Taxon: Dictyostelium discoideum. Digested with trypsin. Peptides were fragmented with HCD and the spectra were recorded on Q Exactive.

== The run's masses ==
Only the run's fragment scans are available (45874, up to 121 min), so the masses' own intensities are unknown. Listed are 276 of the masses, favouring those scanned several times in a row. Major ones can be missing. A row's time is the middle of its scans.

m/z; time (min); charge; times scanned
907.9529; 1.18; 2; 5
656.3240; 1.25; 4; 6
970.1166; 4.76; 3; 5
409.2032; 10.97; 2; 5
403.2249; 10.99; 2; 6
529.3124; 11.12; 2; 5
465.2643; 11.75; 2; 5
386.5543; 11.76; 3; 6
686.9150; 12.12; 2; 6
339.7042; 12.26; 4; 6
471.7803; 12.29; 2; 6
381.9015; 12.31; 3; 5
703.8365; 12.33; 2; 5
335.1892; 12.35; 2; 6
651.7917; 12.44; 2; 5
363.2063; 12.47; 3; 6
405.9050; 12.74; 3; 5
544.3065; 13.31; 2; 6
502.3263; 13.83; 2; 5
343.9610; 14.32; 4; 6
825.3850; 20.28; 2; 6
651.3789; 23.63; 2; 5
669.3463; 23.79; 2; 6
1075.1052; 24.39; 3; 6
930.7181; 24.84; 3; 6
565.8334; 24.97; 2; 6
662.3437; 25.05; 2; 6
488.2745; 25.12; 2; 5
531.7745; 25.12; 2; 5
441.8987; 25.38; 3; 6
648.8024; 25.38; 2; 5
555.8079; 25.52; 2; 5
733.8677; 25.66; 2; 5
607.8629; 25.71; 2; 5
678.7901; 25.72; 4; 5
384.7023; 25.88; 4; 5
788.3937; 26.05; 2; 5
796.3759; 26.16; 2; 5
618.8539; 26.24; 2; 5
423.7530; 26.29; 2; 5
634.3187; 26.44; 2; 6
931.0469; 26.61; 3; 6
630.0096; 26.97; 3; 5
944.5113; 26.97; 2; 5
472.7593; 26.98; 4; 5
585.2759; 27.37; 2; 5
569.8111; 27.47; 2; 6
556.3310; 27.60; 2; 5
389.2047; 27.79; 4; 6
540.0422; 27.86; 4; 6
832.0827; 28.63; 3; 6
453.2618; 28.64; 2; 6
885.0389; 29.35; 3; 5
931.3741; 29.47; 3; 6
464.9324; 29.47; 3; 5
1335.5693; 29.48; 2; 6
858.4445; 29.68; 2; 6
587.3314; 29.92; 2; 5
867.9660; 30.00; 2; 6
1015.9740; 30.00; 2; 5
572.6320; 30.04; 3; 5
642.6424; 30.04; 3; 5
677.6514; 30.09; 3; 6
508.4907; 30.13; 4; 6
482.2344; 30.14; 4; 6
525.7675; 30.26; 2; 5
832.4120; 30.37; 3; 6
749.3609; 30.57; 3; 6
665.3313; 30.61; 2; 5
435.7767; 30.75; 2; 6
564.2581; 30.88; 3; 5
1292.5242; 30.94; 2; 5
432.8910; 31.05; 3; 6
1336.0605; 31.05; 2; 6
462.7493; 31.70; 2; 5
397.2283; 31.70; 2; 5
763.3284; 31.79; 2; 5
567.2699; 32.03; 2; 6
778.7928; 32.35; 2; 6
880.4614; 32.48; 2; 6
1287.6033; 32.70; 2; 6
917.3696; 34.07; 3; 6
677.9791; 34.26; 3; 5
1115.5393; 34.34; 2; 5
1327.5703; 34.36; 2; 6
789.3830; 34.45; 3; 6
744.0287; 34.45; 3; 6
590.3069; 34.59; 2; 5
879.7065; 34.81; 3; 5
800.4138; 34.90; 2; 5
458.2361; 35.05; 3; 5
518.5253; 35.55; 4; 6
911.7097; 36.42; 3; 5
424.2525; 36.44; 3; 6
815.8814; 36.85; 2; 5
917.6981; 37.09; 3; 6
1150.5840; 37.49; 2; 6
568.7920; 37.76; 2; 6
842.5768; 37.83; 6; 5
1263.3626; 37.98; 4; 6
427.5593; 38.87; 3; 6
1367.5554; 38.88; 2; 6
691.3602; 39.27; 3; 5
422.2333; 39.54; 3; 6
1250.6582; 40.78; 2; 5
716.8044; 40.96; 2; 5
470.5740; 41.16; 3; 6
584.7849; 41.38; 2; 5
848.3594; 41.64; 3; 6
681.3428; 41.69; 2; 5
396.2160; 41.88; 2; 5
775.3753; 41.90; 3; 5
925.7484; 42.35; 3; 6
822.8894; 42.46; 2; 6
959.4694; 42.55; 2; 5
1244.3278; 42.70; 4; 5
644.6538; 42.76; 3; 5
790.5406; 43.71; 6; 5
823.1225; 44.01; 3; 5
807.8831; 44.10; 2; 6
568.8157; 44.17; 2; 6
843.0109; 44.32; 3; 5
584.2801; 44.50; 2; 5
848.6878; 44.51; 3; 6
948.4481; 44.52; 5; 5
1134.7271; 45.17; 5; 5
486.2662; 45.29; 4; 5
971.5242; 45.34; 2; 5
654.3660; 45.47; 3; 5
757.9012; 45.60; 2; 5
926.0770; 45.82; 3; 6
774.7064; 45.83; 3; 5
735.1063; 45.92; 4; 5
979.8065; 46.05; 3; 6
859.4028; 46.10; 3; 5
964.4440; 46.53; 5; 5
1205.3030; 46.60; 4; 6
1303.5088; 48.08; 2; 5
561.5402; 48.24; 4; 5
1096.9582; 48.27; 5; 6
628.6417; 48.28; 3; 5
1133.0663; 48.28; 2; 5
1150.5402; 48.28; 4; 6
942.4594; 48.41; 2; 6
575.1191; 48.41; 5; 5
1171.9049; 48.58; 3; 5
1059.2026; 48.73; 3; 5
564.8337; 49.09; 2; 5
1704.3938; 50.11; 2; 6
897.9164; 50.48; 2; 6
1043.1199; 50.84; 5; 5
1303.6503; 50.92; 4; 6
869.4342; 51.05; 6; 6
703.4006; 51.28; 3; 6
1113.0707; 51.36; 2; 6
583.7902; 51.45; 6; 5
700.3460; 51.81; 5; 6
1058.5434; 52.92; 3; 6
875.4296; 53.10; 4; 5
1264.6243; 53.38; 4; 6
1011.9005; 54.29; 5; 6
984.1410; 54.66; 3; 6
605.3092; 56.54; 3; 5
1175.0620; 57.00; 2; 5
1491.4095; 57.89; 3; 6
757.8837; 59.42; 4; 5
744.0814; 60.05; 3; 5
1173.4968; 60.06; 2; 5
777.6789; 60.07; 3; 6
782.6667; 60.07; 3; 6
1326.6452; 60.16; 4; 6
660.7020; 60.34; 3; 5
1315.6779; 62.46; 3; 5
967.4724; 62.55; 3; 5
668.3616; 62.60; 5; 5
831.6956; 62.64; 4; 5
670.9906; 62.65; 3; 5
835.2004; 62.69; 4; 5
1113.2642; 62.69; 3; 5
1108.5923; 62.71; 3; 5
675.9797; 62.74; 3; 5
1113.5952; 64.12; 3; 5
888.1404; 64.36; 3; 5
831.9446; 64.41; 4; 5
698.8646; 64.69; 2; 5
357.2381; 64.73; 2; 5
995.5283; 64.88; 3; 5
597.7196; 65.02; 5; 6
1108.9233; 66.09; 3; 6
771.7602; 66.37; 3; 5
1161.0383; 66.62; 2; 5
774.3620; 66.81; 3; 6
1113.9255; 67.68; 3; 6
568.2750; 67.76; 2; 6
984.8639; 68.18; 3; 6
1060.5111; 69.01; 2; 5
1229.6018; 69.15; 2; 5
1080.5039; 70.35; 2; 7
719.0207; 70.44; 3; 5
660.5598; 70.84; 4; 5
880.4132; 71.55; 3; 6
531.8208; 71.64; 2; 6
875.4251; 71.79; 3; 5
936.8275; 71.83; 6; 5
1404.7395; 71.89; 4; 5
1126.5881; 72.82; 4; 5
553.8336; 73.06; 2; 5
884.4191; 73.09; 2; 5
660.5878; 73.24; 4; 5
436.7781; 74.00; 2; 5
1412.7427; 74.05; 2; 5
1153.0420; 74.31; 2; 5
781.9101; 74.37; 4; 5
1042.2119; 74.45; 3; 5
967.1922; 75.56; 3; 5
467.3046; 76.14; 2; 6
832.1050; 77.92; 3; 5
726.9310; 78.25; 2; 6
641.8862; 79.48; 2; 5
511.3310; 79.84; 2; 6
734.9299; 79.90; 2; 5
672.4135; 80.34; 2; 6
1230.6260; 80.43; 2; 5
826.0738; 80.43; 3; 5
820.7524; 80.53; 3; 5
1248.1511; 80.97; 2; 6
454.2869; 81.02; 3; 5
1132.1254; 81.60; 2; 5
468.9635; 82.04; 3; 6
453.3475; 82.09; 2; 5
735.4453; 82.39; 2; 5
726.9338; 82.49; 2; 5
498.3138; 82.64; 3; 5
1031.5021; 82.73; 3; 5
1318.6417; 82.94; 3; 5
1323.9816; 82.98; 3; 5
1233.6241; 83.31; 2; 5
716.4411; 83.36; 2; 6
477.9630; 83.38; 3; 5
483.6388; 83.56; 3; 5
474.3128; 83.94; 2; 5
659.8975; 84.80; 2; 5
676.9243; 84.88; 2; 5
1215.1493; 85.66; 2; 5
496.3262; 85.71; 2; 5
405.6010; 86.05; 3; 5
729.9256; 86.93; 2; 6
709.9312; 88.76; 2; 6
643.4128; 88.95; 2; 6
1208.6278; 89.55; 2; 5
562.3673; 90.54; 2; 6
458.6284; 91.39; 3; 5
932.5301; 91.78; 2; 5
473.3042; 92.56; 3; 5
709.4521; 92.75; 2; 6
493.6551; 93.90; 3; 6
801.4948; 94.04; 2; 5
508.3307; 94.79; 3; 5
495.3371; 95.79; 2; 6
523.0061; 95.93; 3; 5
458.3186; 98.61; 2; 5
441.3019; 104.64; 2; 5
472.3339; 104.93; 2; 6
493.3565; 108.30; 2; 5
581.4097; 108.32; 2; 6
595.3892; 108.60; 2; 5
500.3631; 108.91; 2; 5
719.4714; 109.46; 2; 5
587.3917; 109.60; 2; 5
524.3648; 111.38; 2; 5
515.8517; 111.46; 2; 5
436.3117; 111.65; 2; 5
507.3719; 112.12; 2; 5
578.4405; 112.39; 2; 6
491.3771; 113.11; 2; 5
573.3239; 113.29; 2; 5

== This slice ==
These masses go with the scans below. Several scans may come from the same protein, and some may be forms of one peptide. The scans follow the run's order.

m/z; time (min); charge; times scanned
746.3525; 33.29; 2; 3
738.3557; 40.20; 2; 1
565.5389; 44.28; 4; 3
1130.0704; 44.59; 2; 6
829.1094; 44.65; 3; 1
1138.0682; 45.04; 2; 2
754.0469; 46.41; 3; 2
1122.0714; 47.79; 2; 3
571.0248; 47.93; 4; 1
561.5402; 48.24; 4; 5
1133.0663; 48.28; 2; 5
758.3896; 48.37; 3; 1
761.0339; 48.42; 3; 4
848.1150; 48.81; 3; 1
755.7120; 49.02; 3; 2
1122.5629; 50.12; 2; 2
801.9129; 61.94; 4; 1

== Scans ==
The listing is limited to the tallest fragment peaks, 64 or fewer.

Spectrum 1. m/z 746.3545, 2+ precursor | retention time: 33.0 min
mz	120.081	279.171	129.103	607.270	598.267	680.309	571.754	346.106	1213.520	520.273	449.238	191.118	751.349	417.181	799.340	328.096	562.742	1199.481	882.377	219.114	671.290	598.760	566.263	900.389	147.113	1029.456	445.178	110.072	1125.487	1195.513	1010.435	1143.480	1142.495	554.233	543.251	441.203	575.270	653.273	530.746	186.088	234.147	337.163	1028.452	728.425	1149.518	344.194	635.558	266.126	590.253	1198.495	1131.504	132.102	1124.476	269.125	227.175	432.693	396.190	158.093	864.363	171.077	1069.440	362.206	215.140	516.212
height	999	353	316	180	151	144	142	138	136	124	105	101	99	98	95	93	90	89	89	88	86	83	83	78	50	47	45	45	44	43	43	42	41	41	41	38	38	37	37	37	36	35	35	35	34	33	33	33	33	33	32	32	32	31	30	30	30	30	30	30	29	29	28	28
Top candidate: ESM(ox)VAHQTQNAFL
Confidence: 99%
Competing matches: none found
Protein: PH domain-containing protein DDB_G0275795 (DDB_G0275795, Q1ZXL0)
Annotated peaks: 132.10 y1; 279.17 y2; 671.29 b6; 799.34 b7; 900.39 b8; 1028.45 b9; 1142.50 b10; 571.75 b10^2; 1213.52 b11; 607.27 b11^2; 346.11 b3-H2O; 445.18 b4-H2O; 516.21 b5-H2O; 653.27 b6-H2O; 882.38 b8-H2O; 1010.44 b9-H2O; 1124.48 b10-H2O; 562.74 b10-H2O^2; 1195.51 b11-H2O; 598.27 b11-H2O^2; 598.76 b11-NH3^2; 158.09 NA-CO internal; 186.09 NA internal; 191.12 AF-CO internal; 219.11 AF internal; 266.13 HQ internal; 337.16 AHQ internal; 110.07 Imm-H; 120.08 Imm-F; 1125.49 b10-H2O iso1

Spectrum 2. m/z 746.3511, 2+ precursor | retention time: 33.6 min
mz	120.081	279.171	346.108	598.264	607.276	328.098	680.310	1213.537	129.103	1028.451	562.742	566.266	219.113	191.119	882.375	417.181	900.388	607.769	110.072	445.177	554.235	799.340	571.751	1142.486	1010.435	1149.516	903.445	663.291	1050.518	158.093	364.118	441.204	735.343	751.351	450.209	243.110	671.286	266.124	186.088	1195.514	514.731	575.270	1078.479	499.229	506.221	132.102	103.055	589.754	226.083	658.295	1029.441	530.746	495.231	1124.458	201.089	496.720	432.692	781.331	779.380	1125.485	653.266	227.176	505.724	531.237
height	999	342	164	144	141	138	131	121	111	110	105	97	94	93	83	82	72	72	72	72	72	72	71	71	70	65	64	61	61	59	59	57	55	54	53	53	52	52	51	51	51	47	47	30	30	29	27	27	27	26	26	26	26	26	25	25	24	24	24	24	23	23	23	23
The same precursor as scan 1. Shared peaks include scan 1's b8, b9, b10, b10^2, b11, b11^2, y1 and y2.
Top candidate: ESM(ox)VAHQTQNAFL
Confidence: 99%
Competing matches: none found
Protein: PH domain-containing protein DDB_G0275795 (DDB_G0275795, Q1ZXL0)
Annotated peaks: 132.10 y1; 279.17 y2; 364.12 b3; 671.29 b6; 799.34 b7; 900.39 b8; 1028.45 b9; 514.73 b9^2; 1142.49 b10; 571.75 b10^2; 1213.54 b11; 607.28 b11^2; 346.11 b3-H2O; 445.18 b4-H2O; 653.27 b6-H2O; 735.34 b7-CH4SO; 781.33 b7-H2O; 882.38 b8-H2O; 1010.44 b9-H2O; 505.72 b9-H2O^2; 506.22 b9-NH3^2; 1125.49 b10-NH3; 562.74 b10-H2O^2; 1195.51 b11-H2O; 598.26 b11-H2O^2; 158.09 NA-CO internal; 186.09 NA internal; 191.12 AF-CO internal; 219.11 AF internal; 243.11 QN internal; 266.12 HQ internal; 495.23 HQTQ internal; 110.07 Imm-H; 120.08 Imm-F

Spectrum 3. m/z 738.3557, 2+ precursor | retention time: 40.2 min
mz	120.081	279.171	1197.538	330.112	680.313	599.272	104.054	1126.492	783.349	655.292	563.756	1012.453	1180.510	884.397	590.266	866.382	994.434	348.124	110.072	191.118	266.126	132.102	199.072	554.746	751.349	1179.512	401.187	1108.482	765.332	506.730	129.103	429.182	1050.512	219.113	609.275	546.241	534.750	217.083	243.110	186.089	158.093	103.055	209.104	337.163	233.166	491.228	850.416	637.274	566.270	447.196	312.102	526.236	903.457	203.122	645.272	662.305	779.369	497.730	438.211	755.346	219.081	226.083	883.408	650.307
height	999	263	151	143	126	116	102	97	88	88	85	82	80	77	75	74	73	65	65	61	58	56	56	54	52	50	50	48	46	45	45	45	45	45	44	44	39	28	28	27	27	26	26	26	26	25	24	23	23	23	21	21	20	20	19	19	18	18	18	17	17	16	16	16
Against scan 2, this peptide measures about 15.99 Da lighter. Shared peaks include that scan's y1 and y2. Shifted by that mass: that scan's b3 to 348.12, b6 to 655.29, b7 to 783.35, b8 to 884.40, b9 to 1012.45.
Top candidate: ESMVAHQTQNAFL
Confidence: 99%
Competing matches: none found
Protein: PH domain-containing protein DDB_G0275795 (DDB_G0275795, Q1ZXL0)
Annotated peaks: 132.10 y1; 279.17 y2; 217.08 b2; 348.12 b3; 447.20 b4; 655.29 b6; 783.35 b7; 884.40 b8; 1012.45 b9; 506.73 b9^2; 1126.49 b10; 563.76 b10^2; 1197.54 b11; 599.27 b11^2; 199.07 b2-H2O; 330.11 b3-H2O; 429.18 b4-H2O; 637.27 b6-H2O; 765.33 b7-H2O; 866.38 b8-H2O; 497.73 b9-H2O^2; 1108.48 b10-H2O; 554.75 b10-H2O^2; 1180.51 b11-NH3; 590.27 b11-H2O^2; 158.09 NA-CO internal; 186.09 NA internal; 191.12 AF-CO internal; 209.10 AH internal; 219.08 SM internal; 219.11 AF internal; 243.11 QN internal; 266.13 HQ internal; 337.16 AHQ internal; 438.21 AHQT internal; 104.05 Imm-M; 110.07 Imm-H; 120.08 Imm-F

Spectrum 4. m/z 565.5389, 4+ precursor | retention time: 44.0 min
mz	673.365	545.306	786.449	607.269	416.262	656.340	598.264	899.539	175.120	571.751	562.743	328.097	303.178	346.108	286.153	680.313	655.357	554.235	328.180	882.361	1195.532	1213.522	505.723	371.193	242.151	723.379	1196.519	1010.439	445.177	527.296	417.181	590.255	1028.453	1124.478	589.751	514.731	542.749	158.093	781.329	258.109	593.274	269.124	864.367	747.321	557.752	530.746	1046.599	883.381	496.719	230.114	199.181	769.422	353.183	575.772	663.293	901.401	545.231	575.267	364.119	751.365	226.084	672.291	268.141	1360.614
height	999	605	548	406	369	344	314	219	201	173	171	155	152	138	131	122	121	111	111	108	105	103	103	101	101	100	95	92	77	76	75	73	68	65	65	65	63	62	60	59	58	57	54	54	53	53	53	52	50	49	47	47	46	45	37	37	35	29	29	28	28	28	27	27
Compared with scan 1, this peptide measures about 767.43 Da heavier. Shared peaks include that scan's b9, b10^2, b11 and b11^2. Shifted by that mass: scan 1's y1 to 899.54 (y7 here), y2 to 1046.60 (y8 here).
Top candidate: ESM(ox)VAHQTQNAFLLQEIQR
Confidence: 99%
Competing matches: none found
Protein: PH domain-containing protein DDB_G0275795 (DDB_G0275795, Q1ZXL0)
Annotated peaks: 175.12 y1; 303.18 y2; 416.26 y3; 545.31 y4; 673.37 y5; 786.45 y6; 899.54 y7; 1046.60 y8; 364.12 b3; 1028.45 b9; 514.73 b9^2; 571.75 b10^2; 1213.52 b11; 607.27 b11^2; 1360.61 b12; 158.09 y1-NH3; 286.15 y2-NH3; 527.30 y4-H2O; 655.36 y5-H2O; 656.34 y5-NH3; 328.18 y5-H2O^2; 769.42 y6-NH3; 346.11 b3-H2O; 445.18 b4-H2O; 781.33 b7-H2O; 1010.44 b9-H2O; 505.72 b9-H2O^2; 1124.48 b10-H2O; 562.74 b10-H2O^2; 1195.53 b11-H2O; 1196.52 b11-NH3; 598.26 b11-H2O^2; 672.29 b12-NH3^2; 230.11 QT internal; 242.15 LQ internal; 258.11 QE internal; 353.18 LQE-H2O internal; 371.19 LQE internal

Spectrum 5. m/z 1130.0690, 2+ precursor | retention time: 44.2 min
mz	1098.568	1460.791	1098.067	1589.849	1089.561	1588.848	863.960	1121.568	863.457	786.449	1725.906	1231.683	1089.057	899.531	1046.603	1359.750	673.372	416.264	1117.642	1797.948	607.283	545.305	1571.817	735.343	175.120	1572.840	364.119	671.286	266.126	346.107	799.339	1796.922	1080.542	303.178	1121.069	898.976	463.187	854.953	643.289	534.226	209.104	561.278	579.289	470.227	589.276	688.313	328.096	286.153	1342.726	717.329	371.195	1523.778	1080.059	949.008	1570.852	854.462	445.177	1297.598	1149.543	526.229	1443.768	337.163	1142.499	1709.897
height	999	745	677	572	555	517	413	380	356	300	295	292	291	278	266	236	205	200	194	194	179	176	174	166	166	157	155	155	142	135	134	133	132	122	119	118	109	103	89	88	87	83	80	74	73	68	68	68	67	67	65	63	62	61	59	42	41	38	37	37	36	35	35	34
Same neutral mass as scan 4, at another charge and at about the same time. Shared peaks include that scan's y1, y2, y3, y4, y5, y6, y7 and y8.
Top candidate: ESM(ox)VAHQTQNAFLLQEIQR
Confidence: 99%
Competing matches: none found
Protein: PH domain-containing protein DDB_G0275795 (DDB_G0275795, Q1ZXL0)
Annotated peaks: 175.12 y1; 303.18 y2; 416.26 y3; 545.31 y4; 673.37 y5; 786.45 y6; 899.53 y7; 1046.60 y8; 1117.64 y9; 1231.68 y10; 1359.75 y11; 1460.79 y12; 1588.85 y13; 1725.91 y14; 863.46 y14^2; 898.98 y15^2; 364.12 b3; 463.19 b4; 534.23 b5; 671.29 b6; 799.34 b7; 1142.50 b10; 286.15 y2-NH3; 1342.73 y11-NH3; 1443.77 y12-NH3; 1570.85 y13-H2O; 1571.82 y13-NH3; 854.46 y14-H2O^2; 854.95 y14-NH3^2; 346.11 b3-H2O; 445.18 b4-H2O; 470.23 b5-CH4SO; 607.28 b6-CH4SO; 735.34 b7-CH4SO; 643.29 a6; 1098.07 parent-CH4SO^2; 1121.07 parent-H2O^2; 209.10 AH internal; 266.13 HQ internal; 337.16 AHQ internal; 371.20 LQE internal; 863.96 y14^2 iso1; 1098.57 parent-CH4SO^2 iso1; 1589.85 y13 iso1

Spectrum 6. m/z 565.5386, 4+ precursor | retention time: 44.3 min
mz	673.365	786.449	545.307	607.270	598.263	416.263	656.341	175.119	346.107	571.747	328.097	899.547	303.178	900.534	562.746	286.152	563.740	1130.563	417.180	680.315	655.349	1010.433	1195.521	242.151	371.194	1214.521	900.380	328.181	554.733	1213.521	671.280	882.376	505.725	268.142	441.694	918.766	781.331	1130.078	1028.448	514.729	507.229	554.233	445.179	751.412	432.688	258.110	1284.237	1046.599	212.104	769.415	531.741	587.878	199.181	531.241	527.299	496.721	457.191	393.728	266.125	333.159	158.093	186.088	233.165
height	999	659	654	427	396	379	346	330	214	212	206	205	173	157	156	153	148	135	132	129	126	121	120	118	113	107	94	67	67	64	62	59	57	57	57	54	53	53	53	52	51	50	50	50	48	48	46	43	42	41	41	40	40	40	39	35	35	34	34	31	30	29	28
The same precursor as scan 4 and at about the same time. The peaks in common include scan 4's b11^2, y1, y2, y3, y4, y5, y6 and y8.
Top candidate: ESM(ox)VAHQTQNAFLLQEIQR
Confidence: 99%
Competing matches: none found
Protein: PH domain-containing protein DDB_G0275795 (DDB_G0275795, Q1ZXL0)
Annotated peaks: 175.12 y1; 303.18 y2; 416.26 y3; 545.31 y4; 673.37 y5; 786.45 y6; 393.73 y6^2; 1046.60 y8; 671.28 b6; 900.38 b8; 1028.45 b9; 514.73 b9^2; 571.75 b10^2; 1213.52 b11; 607.27 b11^2; 158.09 y1-NH3; 286.15 y2-NH3; 527.30 y4-H2O; 655.35 y5-H2O; 656.34 y5-NH3; 328.18 y5-H2O^2; 769.42 y6-NH3; 346.11 b3-H2O; 445.18 b4-H2O; 781.33 b7-H2O; 882.38 b8-H2O; 441.69 b8-H2O^2; 1010.43 b9-H2O; 505.73 b9-H2O^2; 562.75 b10-H2O^2; 1195.52 b11-H2O; 598.26 b11-H2O^2; 186.09 NA internal; 242.15 LQ internal; 258.11 QE internal; 266.13 HQ internal; 333.16 NAF internal; 371.19 LQE internal

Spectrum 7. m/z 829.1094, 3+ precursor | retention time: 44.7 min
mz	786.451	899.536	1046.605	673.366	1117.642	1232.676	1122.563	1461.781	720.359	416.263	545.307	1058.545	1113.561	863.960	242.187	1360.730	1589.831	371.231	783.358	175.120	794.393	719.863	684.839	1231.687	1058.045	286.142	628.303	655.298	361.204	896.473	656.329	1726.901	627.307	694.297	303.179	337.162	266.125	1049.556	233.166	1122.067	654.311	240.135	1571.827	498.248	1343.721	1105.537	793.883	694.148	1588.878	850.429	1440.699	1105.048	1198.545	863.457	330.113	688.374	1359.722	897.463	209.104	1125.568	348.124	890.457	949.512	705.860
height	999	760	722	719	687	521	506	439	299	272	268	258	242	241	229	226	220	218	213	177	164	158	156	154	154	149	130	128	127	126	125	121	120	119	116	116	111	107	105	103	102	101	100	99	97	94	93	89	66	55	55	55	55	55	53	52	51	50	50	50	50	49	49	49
Relative to scan 4, this peptide measures about 226.18 Da heavier. The peaks in common include scan 4's y1, y2, y3, y4, y5, y6, y7 and y8. Moved by the same mass, divided by the ion's charge: scan 4's b10^2 to 684.84 (b12^2 here), b11^2 to 720.36 (b13^2 here).
Top candidate: IKESMVAHQTQN(deam)AFLLQEIQR
Confidence: 75%
Competing matches: IKESMVAHQTQ(deam)NAFLLQEIQR - 25%
Protein: PH domain-containing protein DDB_G0275795 (DDB_G0275795, Q1ZXL0)
Annotated peaks (first sequence): 175.12 y1; 303.18 y2; 416.26 y3; 545.31 y4; 673.37 y5; 786.45 y6; 899.54 y7; 1046.61 y8; 1117.64 y9; 1232.68 y10; 1360.73 y11; 1461.78 y12; 1589.83 y13; 1726.90 y14; 863.96 y14^2; 1058.05 y18^2; 1122.56 y19^2; 242.19 b2; 371.23 b3; 688.37 b6; 896.47 b8; 1125.57 b10; 684.84 b12^2; 720.36 b13^2; 793.88 b14^2; 850.43 b15^2; 1343.72 y11-NH3; 1571.83 y13-H2O; 890.46 y15-H2O^2; 1113.56 y19-H2O^2; 209.10 AH internal; 266.13 HQ internal; 330.11 ESM-H2O internal; 337.16 AHQ internal; 348.12 ESM internal; 1058.55 y18^2 iso1

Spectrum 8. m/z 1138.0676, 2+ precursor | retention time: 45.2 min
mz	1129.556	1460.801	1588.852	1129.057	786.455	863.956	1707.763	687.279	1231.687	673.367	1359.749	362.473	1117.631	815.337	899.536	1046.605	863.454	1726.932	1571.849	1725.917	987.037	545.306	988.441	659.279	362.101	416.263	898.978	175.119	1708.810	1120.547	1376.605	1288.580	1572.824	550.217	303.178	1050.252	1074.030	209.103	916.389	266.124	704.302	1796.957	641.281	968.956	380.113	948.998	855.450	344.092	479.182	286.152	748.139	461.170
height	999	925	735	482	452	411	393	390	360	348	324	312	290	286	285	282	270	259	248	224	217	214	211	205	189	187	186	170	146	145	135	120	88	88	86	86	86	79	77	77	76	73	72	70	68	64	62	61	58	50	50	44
Compared with scan 4, this peptide measures about 15.99 Da heavier. Shared peaks include that scan's y1, y2, y3, y4, y5, y6, y7 and y8. Moved by the same mass: that scan's b3 to 380.11, b12 to 1376.61.
Top candidate: ESM(diox)VAHQTQNAFLLQEIQR
Confidence: 85%
Competing matches: none found
Protein: PH domain-containing protein DDB_G0275795 (DDB_G0275795, Q1ZXL0)
Annotated peaks: 175.12 y1; 303.18 y2; 416.26 y3; 545.31 y4; 673.37 y5; 786.46 y6; 899.54 y7; 1046.61 y8; 1117.63 y9; 1231.69 y10; 1359.75 y11; 1460.80 y12; 1588.85 y13; 1725.92 y14; 863.45 y14^2; 1796.96 y15; 898.98 y15^2; 380.11 b3; 479.18 b4; 550.22 b5; 687.28 b6; 815.34 b7; 916.39 b8; 1376.61 b12; 286.15 y2-NH3; 1571.85 y13-NH3; 362.10 b3-H2O; 461.17 b4-H2O; 1129.06 parent-H2O^2; 1129.56 parent-NH3^2; 209.10 AH internal; 266.12 HQ internal; 863.96 y14^2 iso1; 1726.93 y14 iso1

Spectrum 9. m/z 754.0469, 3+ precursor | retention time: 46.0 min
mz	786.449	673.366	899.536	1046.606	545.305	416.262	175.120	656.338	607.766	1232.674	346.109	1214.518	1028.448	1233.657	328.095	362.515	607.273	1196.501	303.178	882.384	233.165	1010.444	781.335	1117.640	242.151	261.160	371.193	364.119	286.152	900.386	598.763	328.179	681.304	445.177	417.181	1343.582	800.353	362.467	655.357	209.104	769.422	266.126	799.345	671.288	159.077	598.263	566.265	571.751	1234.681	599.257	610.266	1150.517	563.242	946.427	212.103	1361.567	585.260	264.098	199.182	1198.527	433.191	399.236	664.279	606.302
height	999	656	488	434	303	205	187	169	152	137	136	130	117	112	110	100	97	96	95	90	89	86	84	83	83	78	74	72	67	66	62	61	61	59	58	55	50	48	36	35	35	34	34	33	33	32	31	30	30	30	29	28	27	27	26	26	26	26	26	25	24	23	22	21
Relative to scan 4, this peptide measures about 0.99 Da heavier. Recurring here: scan 4's y1, y2, y3, y4, y5, y6, y7 and y8. Moved by the same mass, divided by the ion's charge: that scan's b11 to 1214.52, b11^2 to 607.77.
Top candidate: ESM(ox)VAHQTQN(deam)AFLLQEIQR
Confidence: 95%
Competing matches: none found
Protein: PH domain-containing protein DDB_G0275795 (DDB_G0275795, Q1ZXL0)
Annotated peaks: 175.12 y1; 303.18 y2; 416.26 y3; 545.31 y4; 673.37 y5; 786.45 y6; 899.54 y7; 1046.61 y8; 1117.64 y9; 1232.67 y10; 364.12 b3; 671.29 b6; 799.35 b7; 900.39 b8; 1028.45 b9; 1214.52 b11; 607.77 b11^2; 1361.57 b12; 681.30 b12^2; 286.15 y2-NH3; 399.24 y3-NH3; 655.36 y5-H2O; 656.34 y5-NH3; 328.18 y5-H2O^2; 769.42 y6-NH3; 346.11 b3-H2O; 445.18 b4-H2O; 781.34 b7-H2O; 882.38 b8-H2O; 1010.44 b9-H2O; 563.24 b10-H2O^2; 1150.52 b11-CH4SO; 1196.50 b11-H2O; 598.76 b11-H2O^2; 599.26 b11-NH3^2; 1343.58 b12-H2O; 209.10 AH internal; 233.17 FL-CO internal; 242.15 LQ internal; 261.16 FL internal; 266.13 HQ internal; 371.19 LQE internal

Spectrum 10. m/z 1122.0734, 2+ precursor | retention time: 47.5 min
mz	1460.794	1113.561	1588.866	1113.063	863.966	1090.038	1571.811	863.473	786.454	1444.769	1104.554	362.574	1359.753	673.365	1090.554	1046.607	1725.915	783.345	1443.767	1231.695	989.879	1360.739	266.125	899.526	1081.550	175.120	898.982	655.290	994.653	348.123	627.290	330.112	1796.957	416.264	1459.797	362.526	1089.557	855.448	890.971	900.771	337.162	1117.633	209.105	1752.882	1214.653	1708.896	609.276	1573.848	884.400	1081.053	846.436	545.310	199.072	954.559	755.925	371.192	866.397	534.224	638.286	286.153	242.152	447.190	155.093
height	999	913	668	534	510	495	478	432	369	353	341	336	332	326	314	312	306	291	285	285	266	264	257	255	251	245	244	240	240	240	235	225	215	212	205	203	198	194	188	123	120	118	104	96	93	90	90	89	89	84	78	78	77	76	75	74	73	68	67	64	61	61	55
Against scan 5, the neutral mass is about 15.99 Da lighter. Shared peaks include that scan's y9, y10, y11, y12, y13, y14, y14^2 and y15^2. Shifted by that mass: scan 5's b3 to 348.12, b4 to 447.19, b6 to 655.29, b7 to 783.35.
Top candidate: ESMVAHQTQNAFLLQEIQR
Confidence: 99%
Competing matches: none found
Protein: PH domain-containing protein DDB_G0275795 (DDB_G0275795, Q1ZXL0)
Annotated peaks: 175.12 y1; 416.26 y3; 545.31 y4; 673.37 y5; 786.45 y6; 899.53 y7; 1046.61 y8; 1117.63 y9; 1231.70 y10; 1359.75 y11; 1460.79 y12; 1588.87 y13; 1725.92 y14; 863.47 y14^2; 1796.96 y15; 898.98 y15^2; 348.12 b3; 447.19 b4; 655.29 b6; 783.35 b7; 884.40 b8; 286.15 y2-NH3; 1214.65 y10-NH3; 1443.77 y12-NH3; 1571.81 y13-NH3; 1708.90 y14-NH3; 199.07 b2-H2O; 330.11 b3-H2O; 866.40 b8-H2O; 1113.06 parent-H2O^2; 1113.56 parent-NH3^2; 209.11 AH internal; 242.15 LQ internal; 266.13 HQ internal; 337.16 AHQ internal; 371.19 LQE internal; 1444.77 y12-NH3 iso1

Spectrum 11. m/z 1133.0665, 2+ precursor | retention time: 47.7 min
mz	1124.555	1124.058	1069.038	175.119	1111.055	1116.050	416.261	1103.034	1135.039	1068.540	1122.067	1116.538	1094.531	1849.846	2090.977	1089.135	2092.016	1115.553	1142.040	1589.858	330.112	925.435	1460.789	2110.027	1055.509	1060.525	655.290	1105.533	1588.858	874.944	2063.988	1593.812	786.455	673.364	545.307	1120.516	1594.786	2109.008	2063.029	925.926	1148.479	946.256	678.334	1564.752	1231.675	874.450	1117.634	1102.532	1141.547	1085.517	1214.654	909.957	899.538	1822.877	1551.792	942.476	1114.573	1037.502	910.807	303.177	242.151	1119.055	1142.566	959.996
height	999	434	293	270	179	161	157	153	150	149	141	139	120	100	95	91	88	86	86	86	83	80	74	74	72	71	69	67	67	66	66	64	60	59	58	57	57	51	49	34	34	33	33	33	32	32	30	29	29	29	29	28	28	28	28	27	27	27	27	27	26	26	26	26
Top candidate: not identified

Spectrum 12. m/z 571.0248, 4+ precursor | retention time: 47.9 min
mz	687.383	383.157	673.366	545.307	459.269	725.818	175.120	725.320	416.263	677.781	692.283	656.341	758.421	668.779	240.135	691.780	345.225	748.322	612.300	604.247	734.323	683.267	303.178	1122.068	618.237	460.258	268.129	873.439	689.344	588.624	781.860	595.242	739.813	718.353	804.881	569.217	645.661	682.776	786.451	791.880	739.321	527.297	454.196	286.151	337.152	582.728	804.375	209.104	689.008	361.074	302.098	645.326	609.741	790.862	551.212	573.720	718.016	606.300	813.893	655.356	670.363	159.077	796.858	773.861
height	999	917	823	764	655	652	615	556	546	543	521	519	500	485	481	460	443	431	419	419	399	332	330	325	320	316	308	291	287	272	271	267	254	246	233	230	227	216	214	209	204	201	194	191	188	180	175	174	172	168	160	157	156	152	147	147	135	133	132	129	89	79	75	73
Top candidate: no confident match

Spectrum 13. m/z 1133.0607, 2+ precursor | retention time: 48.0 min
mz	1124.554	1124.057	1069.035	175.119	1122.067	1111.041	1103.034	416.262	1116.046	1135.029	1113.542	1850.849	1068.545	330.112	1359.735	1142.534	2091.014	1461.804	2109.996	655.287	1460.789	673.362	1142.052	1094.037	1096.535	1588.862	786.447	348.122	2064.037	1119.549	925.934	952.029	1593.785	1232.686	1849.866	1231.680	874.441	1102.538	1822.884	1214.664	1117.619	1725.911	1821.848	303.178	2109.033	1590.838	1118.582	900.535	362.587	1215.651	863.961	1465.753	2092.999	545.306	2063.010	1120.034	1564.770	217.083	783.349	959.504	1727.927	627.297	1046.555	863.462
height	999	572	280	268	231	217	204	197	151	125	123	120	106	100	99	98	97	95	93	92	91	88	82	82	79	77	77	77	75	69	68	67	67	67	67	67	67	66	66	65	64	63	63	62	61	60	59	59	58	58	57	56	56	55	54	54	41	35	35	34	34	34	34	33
Top candidate: no reliable match

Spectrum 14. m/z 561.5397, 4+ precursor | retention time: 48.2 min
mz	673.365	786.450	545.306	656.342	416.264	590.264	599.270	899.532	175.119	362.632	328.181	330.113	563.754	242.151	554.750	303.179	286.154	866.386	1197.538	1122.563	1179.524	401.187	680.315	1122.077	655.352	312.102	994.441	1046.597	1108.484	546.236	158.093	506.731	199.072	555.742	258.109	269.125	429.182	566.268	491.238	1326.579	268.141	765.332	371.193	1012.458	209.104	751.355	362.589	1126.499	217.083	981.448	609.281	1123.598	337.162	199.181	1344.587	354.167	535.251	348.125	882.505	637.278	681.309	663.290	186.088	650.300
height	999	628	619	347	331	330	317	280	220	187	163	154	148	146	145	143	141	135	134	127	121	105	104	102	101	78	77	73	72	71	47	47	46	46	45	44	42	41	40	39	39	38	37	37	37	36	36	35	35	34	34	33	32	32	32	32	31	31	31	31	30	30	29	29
The same neutral mass as scan 10, at another charge. Shared peaks include that scan's b3, y1, y3, y4, y5, y6, y7 and y8.
Top candidate: ESMVAHQTQNAFLLQEIQR
Confidence: 99%
Competing matches: none found
Protein: PH domain-containing protein DDB_G0275795 (DDB_G0275795, Q1ZXL0)
Annotated peaks: 175.12 y1; 303.18 y2; 416.26 y3; 545.31 y4; 673.37 y5; 786.45 y6; 899.53 y7; 1046.60 y8; 217.08 b2; 348.13 b3; 1012.46 b9; 506.73 b9^2; 1126.50 b10; 563.75 b10^2; 1197.54 b11; 599.27 b11^2; 158.09 y1-NH3; 286.15 y2-NH3; 655.35 y5-H2O; 656.34 y5-NH3; 328.18 y5-H2O^2; 882.51 y7-NH3; 199.07 b2-H2O; 330.11 b3-H2O; 429.18 b4-H2O; 637.28 b6-H2O; 765.33 b7-H2O; 866.39 b8-H2O; 994.44 b9-H2O; 1108.48 b10-H2O; 554.75 b10-H2O^2; 1179.52 b11-H2O; 590.26 b11-H2O^2; 1326.58 b12-H2O; 1122.08 parent^2; 186.09 NA internal; 209.10 AH internal; 242.15 LQ internal; 258.11 QE internal; 337.16 AHQ internal; 371.19 LQE internal

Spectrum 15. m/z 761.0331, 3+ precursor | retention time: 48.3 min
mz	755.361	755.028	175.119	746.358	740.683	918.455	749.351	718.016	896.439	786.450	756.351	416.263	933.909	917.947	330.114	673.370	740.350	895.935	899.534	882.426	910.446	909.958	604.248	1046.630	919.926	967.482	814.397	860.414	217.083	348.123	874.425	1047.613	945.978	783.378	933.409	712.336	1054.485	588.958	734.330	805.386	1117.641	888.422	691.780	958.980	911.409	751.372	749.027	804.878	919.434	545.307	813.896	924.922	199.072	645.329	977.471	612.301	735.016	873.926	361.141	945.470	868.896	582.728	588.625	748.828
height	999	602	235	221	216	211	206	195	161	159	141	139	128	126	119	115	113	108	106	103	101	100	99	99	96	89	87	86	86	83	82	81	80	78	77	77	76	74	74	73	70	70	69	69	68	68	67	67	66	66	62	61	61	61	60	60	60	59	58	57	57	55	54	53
Top candidate: no reliable match

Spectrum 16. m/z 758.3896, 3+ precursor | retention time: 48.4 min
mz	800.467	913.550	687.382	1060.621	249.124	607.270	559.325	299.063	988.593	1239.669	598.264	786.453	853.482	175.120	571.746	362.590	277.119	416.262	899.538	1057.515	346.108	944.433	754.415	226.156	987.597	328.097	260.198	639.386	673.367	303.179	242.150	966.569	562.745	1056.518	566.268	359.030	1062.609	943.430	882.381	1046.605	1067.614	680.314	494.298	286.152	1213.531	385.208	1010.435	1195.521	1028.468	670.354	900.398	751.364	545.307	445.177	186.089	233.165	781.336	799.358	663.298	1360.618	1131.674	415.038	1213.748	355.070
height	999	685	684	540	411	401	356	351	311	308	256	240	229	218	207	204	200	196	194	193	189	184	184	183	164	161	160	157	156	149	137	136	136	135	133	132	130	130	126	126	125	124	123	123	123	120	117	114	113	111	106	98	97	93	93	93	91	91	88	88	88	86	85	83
Compared with scan 4, the neutral mass is about 14.02 Da heavier. Shared peaks include scan 4's b10^2, b11, b11^2, b12, y1, y2 and y3. Moved by the same mass: scan 4's y4 to 559.33, y5 to 687.38, y6 to 800.47, y7 to 913.55, y8 to 1060.62.
Top candidate: ESM(ox)VAHQTQNAFLLQE(me)IQR
Confidence: 90%
Competing matches: none found
Protein: PH domain-containing protein DDB_G0275795 (DDB_G0275795, Q1ZXL0)
Annotated peaks: 175.12 y1; 303.18 y2; 416.26 y3; 559.33 y4; 687.38 y5; 800.47 y6; 913.55 y7; 1060.62 y8; 1131.67 y9; 900.40 b8; 571.75 b10^2; 1213.53 b11; 607.27 b11^2; 1360.62 b12; 286.15 y2-NH3; 670.35 y5-NH3; 346.11 b3-H2O; 445.18 b4-H2O; 781.34 b7-H2O; 882.38 b8-H2O; 1010.44 b9-H2O; 562.75 b10-H2O^2; 1195.52 b11-H2O; 598.26 b11-H2O^2; 186.09 NA internal; 242.15 LQ internal; 385.21 LQE(me) internal

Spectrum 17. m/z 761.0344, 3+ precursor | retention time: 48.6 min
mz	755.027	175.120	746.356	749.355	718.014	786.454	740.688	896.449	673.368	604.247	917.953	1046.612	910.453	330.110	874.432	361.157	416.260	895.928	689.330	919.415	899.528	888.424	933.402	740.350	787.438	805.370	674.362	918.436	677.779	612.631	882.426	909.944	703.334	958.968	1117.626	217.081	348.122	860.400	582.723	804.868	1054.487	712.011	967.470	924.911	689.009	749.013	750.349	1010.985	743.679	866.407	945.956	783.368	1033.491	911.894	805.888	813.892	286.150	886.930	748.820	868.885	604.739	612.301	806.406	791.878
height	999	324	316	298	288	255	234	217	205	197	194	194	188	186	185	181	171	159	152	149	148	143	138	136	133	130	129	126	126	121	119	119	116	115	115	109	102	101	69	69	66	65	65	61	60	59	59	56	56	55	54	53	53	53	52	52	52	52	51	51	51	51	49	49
Top candidate: no confident match

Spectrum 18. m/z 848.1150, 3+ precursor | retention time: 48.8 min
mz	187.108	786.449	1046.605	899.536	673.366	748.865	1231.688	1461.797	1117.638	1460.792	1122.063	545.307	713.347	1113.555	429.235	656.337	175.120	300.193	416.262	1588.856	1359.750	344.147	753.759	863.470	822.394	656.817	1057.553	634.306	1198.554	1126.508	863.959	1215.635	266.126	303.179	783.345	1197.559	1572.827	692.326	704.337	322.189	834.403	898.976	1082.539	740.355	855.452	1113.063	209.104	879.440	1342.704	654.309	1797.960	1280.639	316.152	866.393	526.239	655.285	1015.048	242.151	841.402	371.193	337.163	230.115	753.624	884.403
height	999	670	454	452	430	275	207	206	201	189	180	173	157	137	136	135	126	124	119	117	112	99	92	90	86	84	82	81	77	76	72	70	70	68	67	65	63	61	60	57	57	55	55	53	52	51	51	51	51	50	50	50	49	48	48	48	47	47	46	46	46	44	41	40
Relative to scan 10, the neutral mass is about 299.19 Da heavier. The peaks in common include that scan's y8, y9, y10, y11, y12, y13, y14^2 and y15^2. Moved by the same mass: that scan's b7 to 1082.54 (b9 here).
Top candidate: IK(cm)ESMVAHQTQNAFLLQEIQR
Confidence: 75%
Competing matches: none found
Protein: PH domain-containing protein DDB_G0275795 (DDB_G0275795, Q1ZXL0), if the peptide is right
Annotated peaks: 175.12 y1; 303.18 y2; 416.26 y3; 545.31 y4; 673.37 y5; 786.45 y6; 899.54 y7; 1046.61 y8; 1117.64 y9; 1231.69 y10; 1359.75 y11; 1460.79 y12; 1588.86 y13; 863.47 y14^2; 898.98 y15^2; 1057.55 y18^2; 1122.06 y19^2; 300.19 b2; 429.24 b3; 1082.54 b9; 713.35 b12^2; 748.87 b13^2; 822.39 b14^2; 656.34 y5-NH3; 1342.70 y11-NH3; 1113.06 y19-H2O^2; 1113.56 y19-NH3^2; 704.34 b12-H2O^2; 740.36 b13-NH3^2; 209.10 AH internal; 230.12 QT internal; 242.15 LQ internal; 266.13 HQ internal; 316.15 K(cm)E internal; 337.16 AHQ internal; 371.19 LQE internal; 1461.80 y12 iso1

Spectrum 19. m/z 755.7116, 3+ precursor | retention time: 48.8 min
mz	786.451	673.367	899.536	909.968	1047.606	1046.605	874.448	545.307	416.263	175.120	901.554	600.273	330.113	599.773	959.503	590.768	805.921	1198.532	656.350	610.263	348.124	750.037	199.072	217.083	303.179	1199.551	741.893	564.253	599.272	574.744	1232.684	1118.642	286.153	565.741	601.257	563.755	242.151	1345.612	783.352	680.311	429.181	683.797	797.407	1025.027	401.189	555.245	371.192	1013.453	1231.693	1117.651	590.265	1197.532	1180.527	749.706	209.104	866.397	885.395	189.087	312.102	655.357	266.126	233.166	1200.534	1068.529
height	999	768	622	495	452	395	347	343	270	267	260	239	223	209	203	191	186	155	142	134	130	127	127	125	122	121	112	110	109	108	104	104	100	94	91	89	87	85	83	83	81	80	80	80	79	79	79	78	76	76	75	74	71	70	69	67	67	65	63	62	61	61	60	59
Top candidate: unidentified

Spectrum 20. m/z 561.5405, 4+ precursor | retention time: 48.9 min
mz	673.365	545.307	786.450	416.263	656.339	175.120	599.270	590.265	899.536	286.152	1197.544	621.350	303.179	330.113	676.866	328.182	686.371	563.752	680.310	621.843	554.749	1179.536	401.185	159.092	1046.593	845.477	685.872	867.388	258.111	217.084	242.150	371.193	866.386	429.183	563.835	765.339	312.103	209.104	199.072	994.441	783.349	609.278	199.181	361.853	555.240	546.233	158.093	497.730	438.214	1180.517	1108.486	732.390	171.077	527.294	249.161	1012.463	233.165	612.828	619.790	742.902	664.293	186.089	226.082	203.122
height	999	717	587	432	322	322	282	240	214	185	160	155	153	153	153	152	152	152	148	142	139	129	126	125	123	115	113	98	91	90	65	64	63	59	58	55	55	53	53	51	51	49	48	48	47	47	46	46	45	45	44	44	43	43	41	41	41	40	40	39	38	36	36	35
Same neutral mass as scan 10, at another charge. Shared peaks include scan 10's b7, y1, y3, y4, y5, y6 and y7.
Top candidate: ESMVAHQTQNAFLLQEIQR
Confidence: 99%
Competing matches: none found
Protein: PH domain-containing protein DDB_G0275795 (DDB_G0275795, Q1ZXL0)
Annotated peaks: 175.12 y1; 303.18 y2; 416.26 y3; 545.31 y4; 673.37 y5; 786.45 y6; 899.54 y7; 217.08 b2; 783.35 b7; 1012.46 b9; 563.75 b10^2; 1197.54 b11; 599.27 b11^2; 158.09 y1-NH3; 286.15 y2-NH3; 527.29 y4-H2O; 656.34 y5-NH3; 328.18 y5-H2O^2; 199.07 b2-H2O; 330.11 b3-H2O; 429.18 b4-H2O; 765.34 b7-H2O; 866.39 b8-H2O; 994.44 b9-H2O; 497.73 b9-H2O^2; 1108.49 b10-H2O; 554.75 b10-H2O^2; 555.24 b10-NH3^2; 1179.54 b11-H2O; 1180.52 b11-NH3; 590.27 b11-H2O^2; 664.29 b12-NH3^2; 186.09 NA internal; 209.10 AH internal; 242.15 LQ internal; 258.11 QE internal; 371.19 LQE internal; 438.21 AHQT internal

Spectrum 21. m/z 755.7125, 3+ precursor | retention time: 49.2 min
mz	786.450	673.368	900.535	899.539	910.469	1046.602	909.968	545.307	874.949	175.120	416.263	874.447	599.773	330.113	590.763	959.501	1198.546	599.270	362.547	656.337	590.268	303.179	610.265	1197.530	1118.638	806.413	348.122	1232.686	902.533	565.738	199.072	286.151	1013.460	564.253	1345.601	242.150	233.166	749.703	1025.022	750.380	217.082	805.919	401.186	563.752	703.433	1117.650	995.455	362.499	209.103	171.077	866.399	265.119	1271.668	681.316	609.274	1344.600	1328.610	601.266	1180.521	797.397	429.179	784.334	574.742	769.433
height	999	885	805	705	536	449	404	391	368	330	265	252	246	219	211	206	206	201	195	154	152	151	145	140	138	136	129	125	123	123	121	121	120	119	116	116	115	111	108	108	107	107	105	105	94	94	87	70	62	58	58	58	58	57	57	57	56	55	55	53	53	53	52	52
Top candidate: unknown

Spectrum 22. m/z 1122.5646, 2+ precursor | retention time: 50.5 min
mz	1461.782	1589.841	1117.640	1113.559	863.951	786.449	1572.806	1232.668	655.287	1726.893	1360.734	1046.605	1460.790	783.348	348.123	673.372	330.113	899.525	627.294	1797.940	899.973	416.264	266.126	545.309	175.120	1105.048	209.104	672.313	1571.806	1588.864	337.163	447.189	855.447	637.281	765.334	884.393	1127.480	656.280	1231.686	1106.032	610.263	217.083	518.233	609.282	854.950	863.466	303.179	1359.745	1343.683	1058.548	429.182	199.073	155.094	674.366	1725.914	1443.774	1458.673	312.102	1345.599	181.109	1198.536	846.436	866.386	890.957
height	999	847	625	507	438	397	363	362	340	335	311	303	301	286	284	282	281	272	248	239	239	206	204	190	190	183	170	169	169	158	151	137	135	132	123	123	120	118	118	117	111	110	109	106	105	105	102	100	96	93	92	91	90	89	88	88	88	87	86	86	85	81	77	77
Relative to scan 20, this peptide measures about 0.98 Da heavier. Recurring here: that scan's b7, y1, y2, y3, y4, y5, y6 and y7. Moved by the same mass: that scan's b11 to 1198.54.
Top candidate: ESMVAHQTQN(deam)AFLLQEIQR
Confidence: 98%
Competing matches: none found
Protein: PH domain-containing protein DDB_G0275795 (DDB_G0275795, Q1ZXL0)
Annotated peaks: 175.12 y1; 303.18 y2; 416.26 y3; 545.31 y4; 673.37 y5; 786.45 y6; 899.53 y7; 1046.61 y8; 1117.64 y9; 1232.67 y10; 1360.73 y11; 1461.78 y12; 1589.84 y13; 1726.89 y14; 863.95 y14^2; 1797.94 y15; 217.08 b2; 348.12 b3; 447.19 b4; 518.23 b5; 655.29 b6; 783.35 b7; 884.39 b8; 1127.48 b10; 1198.54 b11; 1345.60 b12; 1458.67 b13; 1343.68 y11-NH3; 1443.77 y12-H2O; 1571.81 y13-H2O; 1572.81 y13-NH3; 854.95 y14-H2O^2; 855.45 y14-NH3^2; 890.96 y15-NH3^2; 199.07 b2-H2O; 330.11 b3-H2O; 429.18 b4-H2O; 637.28 b6-H2O; 765.33 b7-H2O; 866.39 b8-H2O; 627.29 a6; 1113.56 parent-H2O^2; 181.11 AH-CO internal; 209.10 AH internal; 266.13 HQ internal; 337.16 AHQ internal

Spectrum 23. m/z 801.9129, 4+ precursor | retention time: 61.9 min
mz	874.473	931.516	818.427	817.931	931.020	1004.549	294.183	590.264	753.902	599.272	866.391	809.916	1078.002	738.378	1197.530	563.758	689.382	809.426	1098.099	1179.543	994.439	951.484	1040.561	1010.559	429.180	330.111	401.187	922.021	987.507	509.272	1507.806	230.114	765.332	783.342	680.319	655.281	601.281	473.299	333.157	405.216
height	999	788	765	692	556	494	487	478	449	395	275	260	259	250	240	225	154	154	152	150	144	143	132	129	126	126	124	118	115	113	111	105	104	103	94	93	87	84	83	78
Against scan 20, this peptide measures about 961.49 Da heavier. Shared peaks include scan 20's b7, b10^2, b11 and b11^2.
Top candidate: ESMVAHQTQNAFLLQEIQRLETQSQFK
Confidence: 90%
Competing matches: none found
Protein: PH domain-containing protein DDB_G0275795 (DDB_G0275795, Q1ZXL0)
Annotated peaks: 294.18 y2; 509.27 y4; 738.38 y6; 689.38 y11^2; 753.90 y12^2; 817.93 y13^2; 874.47 y14^2; 931.02 y15^2; 1004.55 y16^2; 655.28 b6; 783.34 b7; 563.76 b10^2; 1197.53 b11; 599.27 b11^2; 405.22 y3-NH3; 809.43 y13-NH3^2; 922.02 y15-H2O^2; 330.11 b3-H2O; 429.18 b4-H2O; 765.33 b7-H2O; 866.39 b8-H2O; 994.44 b9-H2O; 1179.54 b11-H2O; 590.26 b11-H2O^2; 230.11 QT internal; 333.16 NAF internal; 818.43 y13^2 iso1; 931.52 y15^2 iso1

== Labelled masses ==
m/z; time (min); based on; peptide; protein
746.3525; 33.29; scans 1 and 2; ESM(ox)VAHQTQNAFL; DDB_G0275795
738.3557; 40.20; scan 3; ESMVAHQTQNAFL; DDB_G0275795
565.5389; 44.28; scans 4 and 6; ESM(ox)VAHQTQNAFLLQEIQR; DDB_G0275795
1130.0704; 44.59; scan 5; ESM(ox)VAHQTQNAFLLQEIQR; DDB_G0275795
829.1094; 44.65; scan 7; IKESMVAHQTQN(deam)AFLLQEIQR (site uncertain); DDB_G0275795
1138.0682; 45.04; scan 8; ESM(diox)VAHQTQNAFLLQEIQR; DDB_G0275795
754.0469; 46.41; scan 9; ESM(ox)VAHQTQN(deam)AFLLQEIQR; DDB_G0275795
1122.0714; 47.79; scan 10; ESMVAHQTQNAFLLQEIQR; DDB_G0275795
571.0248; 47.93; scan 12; unlabelled; -
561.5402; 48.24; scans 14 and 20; ESMVAHQTQNAFLLQEIQR; DDB_G0275795
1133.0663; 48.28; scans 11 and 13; unlabelled; -
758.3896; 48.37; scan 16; ESM(ox)VAHQTQNAFLLQE(me)IQR; DDB_G0275795
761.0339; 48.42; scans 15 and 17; unlabelled; -
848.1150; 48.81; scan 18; IK(cm)ESMVAHQTQNAFLLQEIQR (uncertain); DDB_G0275795, if the peptide is right
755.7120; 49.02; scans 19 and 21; unlabelled; -
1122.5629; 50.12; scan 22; ESMVAHQTQN(deam)AFLLQEIQR; DDB_G0275795
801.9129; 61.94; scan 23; ESMVAHQTQNAFLLQEIQRLETQSQFK; DDB_G0275795

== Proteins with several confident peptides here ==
- Scans 1, 2, 3, 4, 5, 6, 7, 8, 9, 10, 14, 16, 20, 22 and 23: 4 peptides of PH domain-containing protein DDB_G0275795 (DDB_G0275795, Q1ZXL0). These scans cover residues 677-705 of its 808 residues. Scan 18 may belong here too.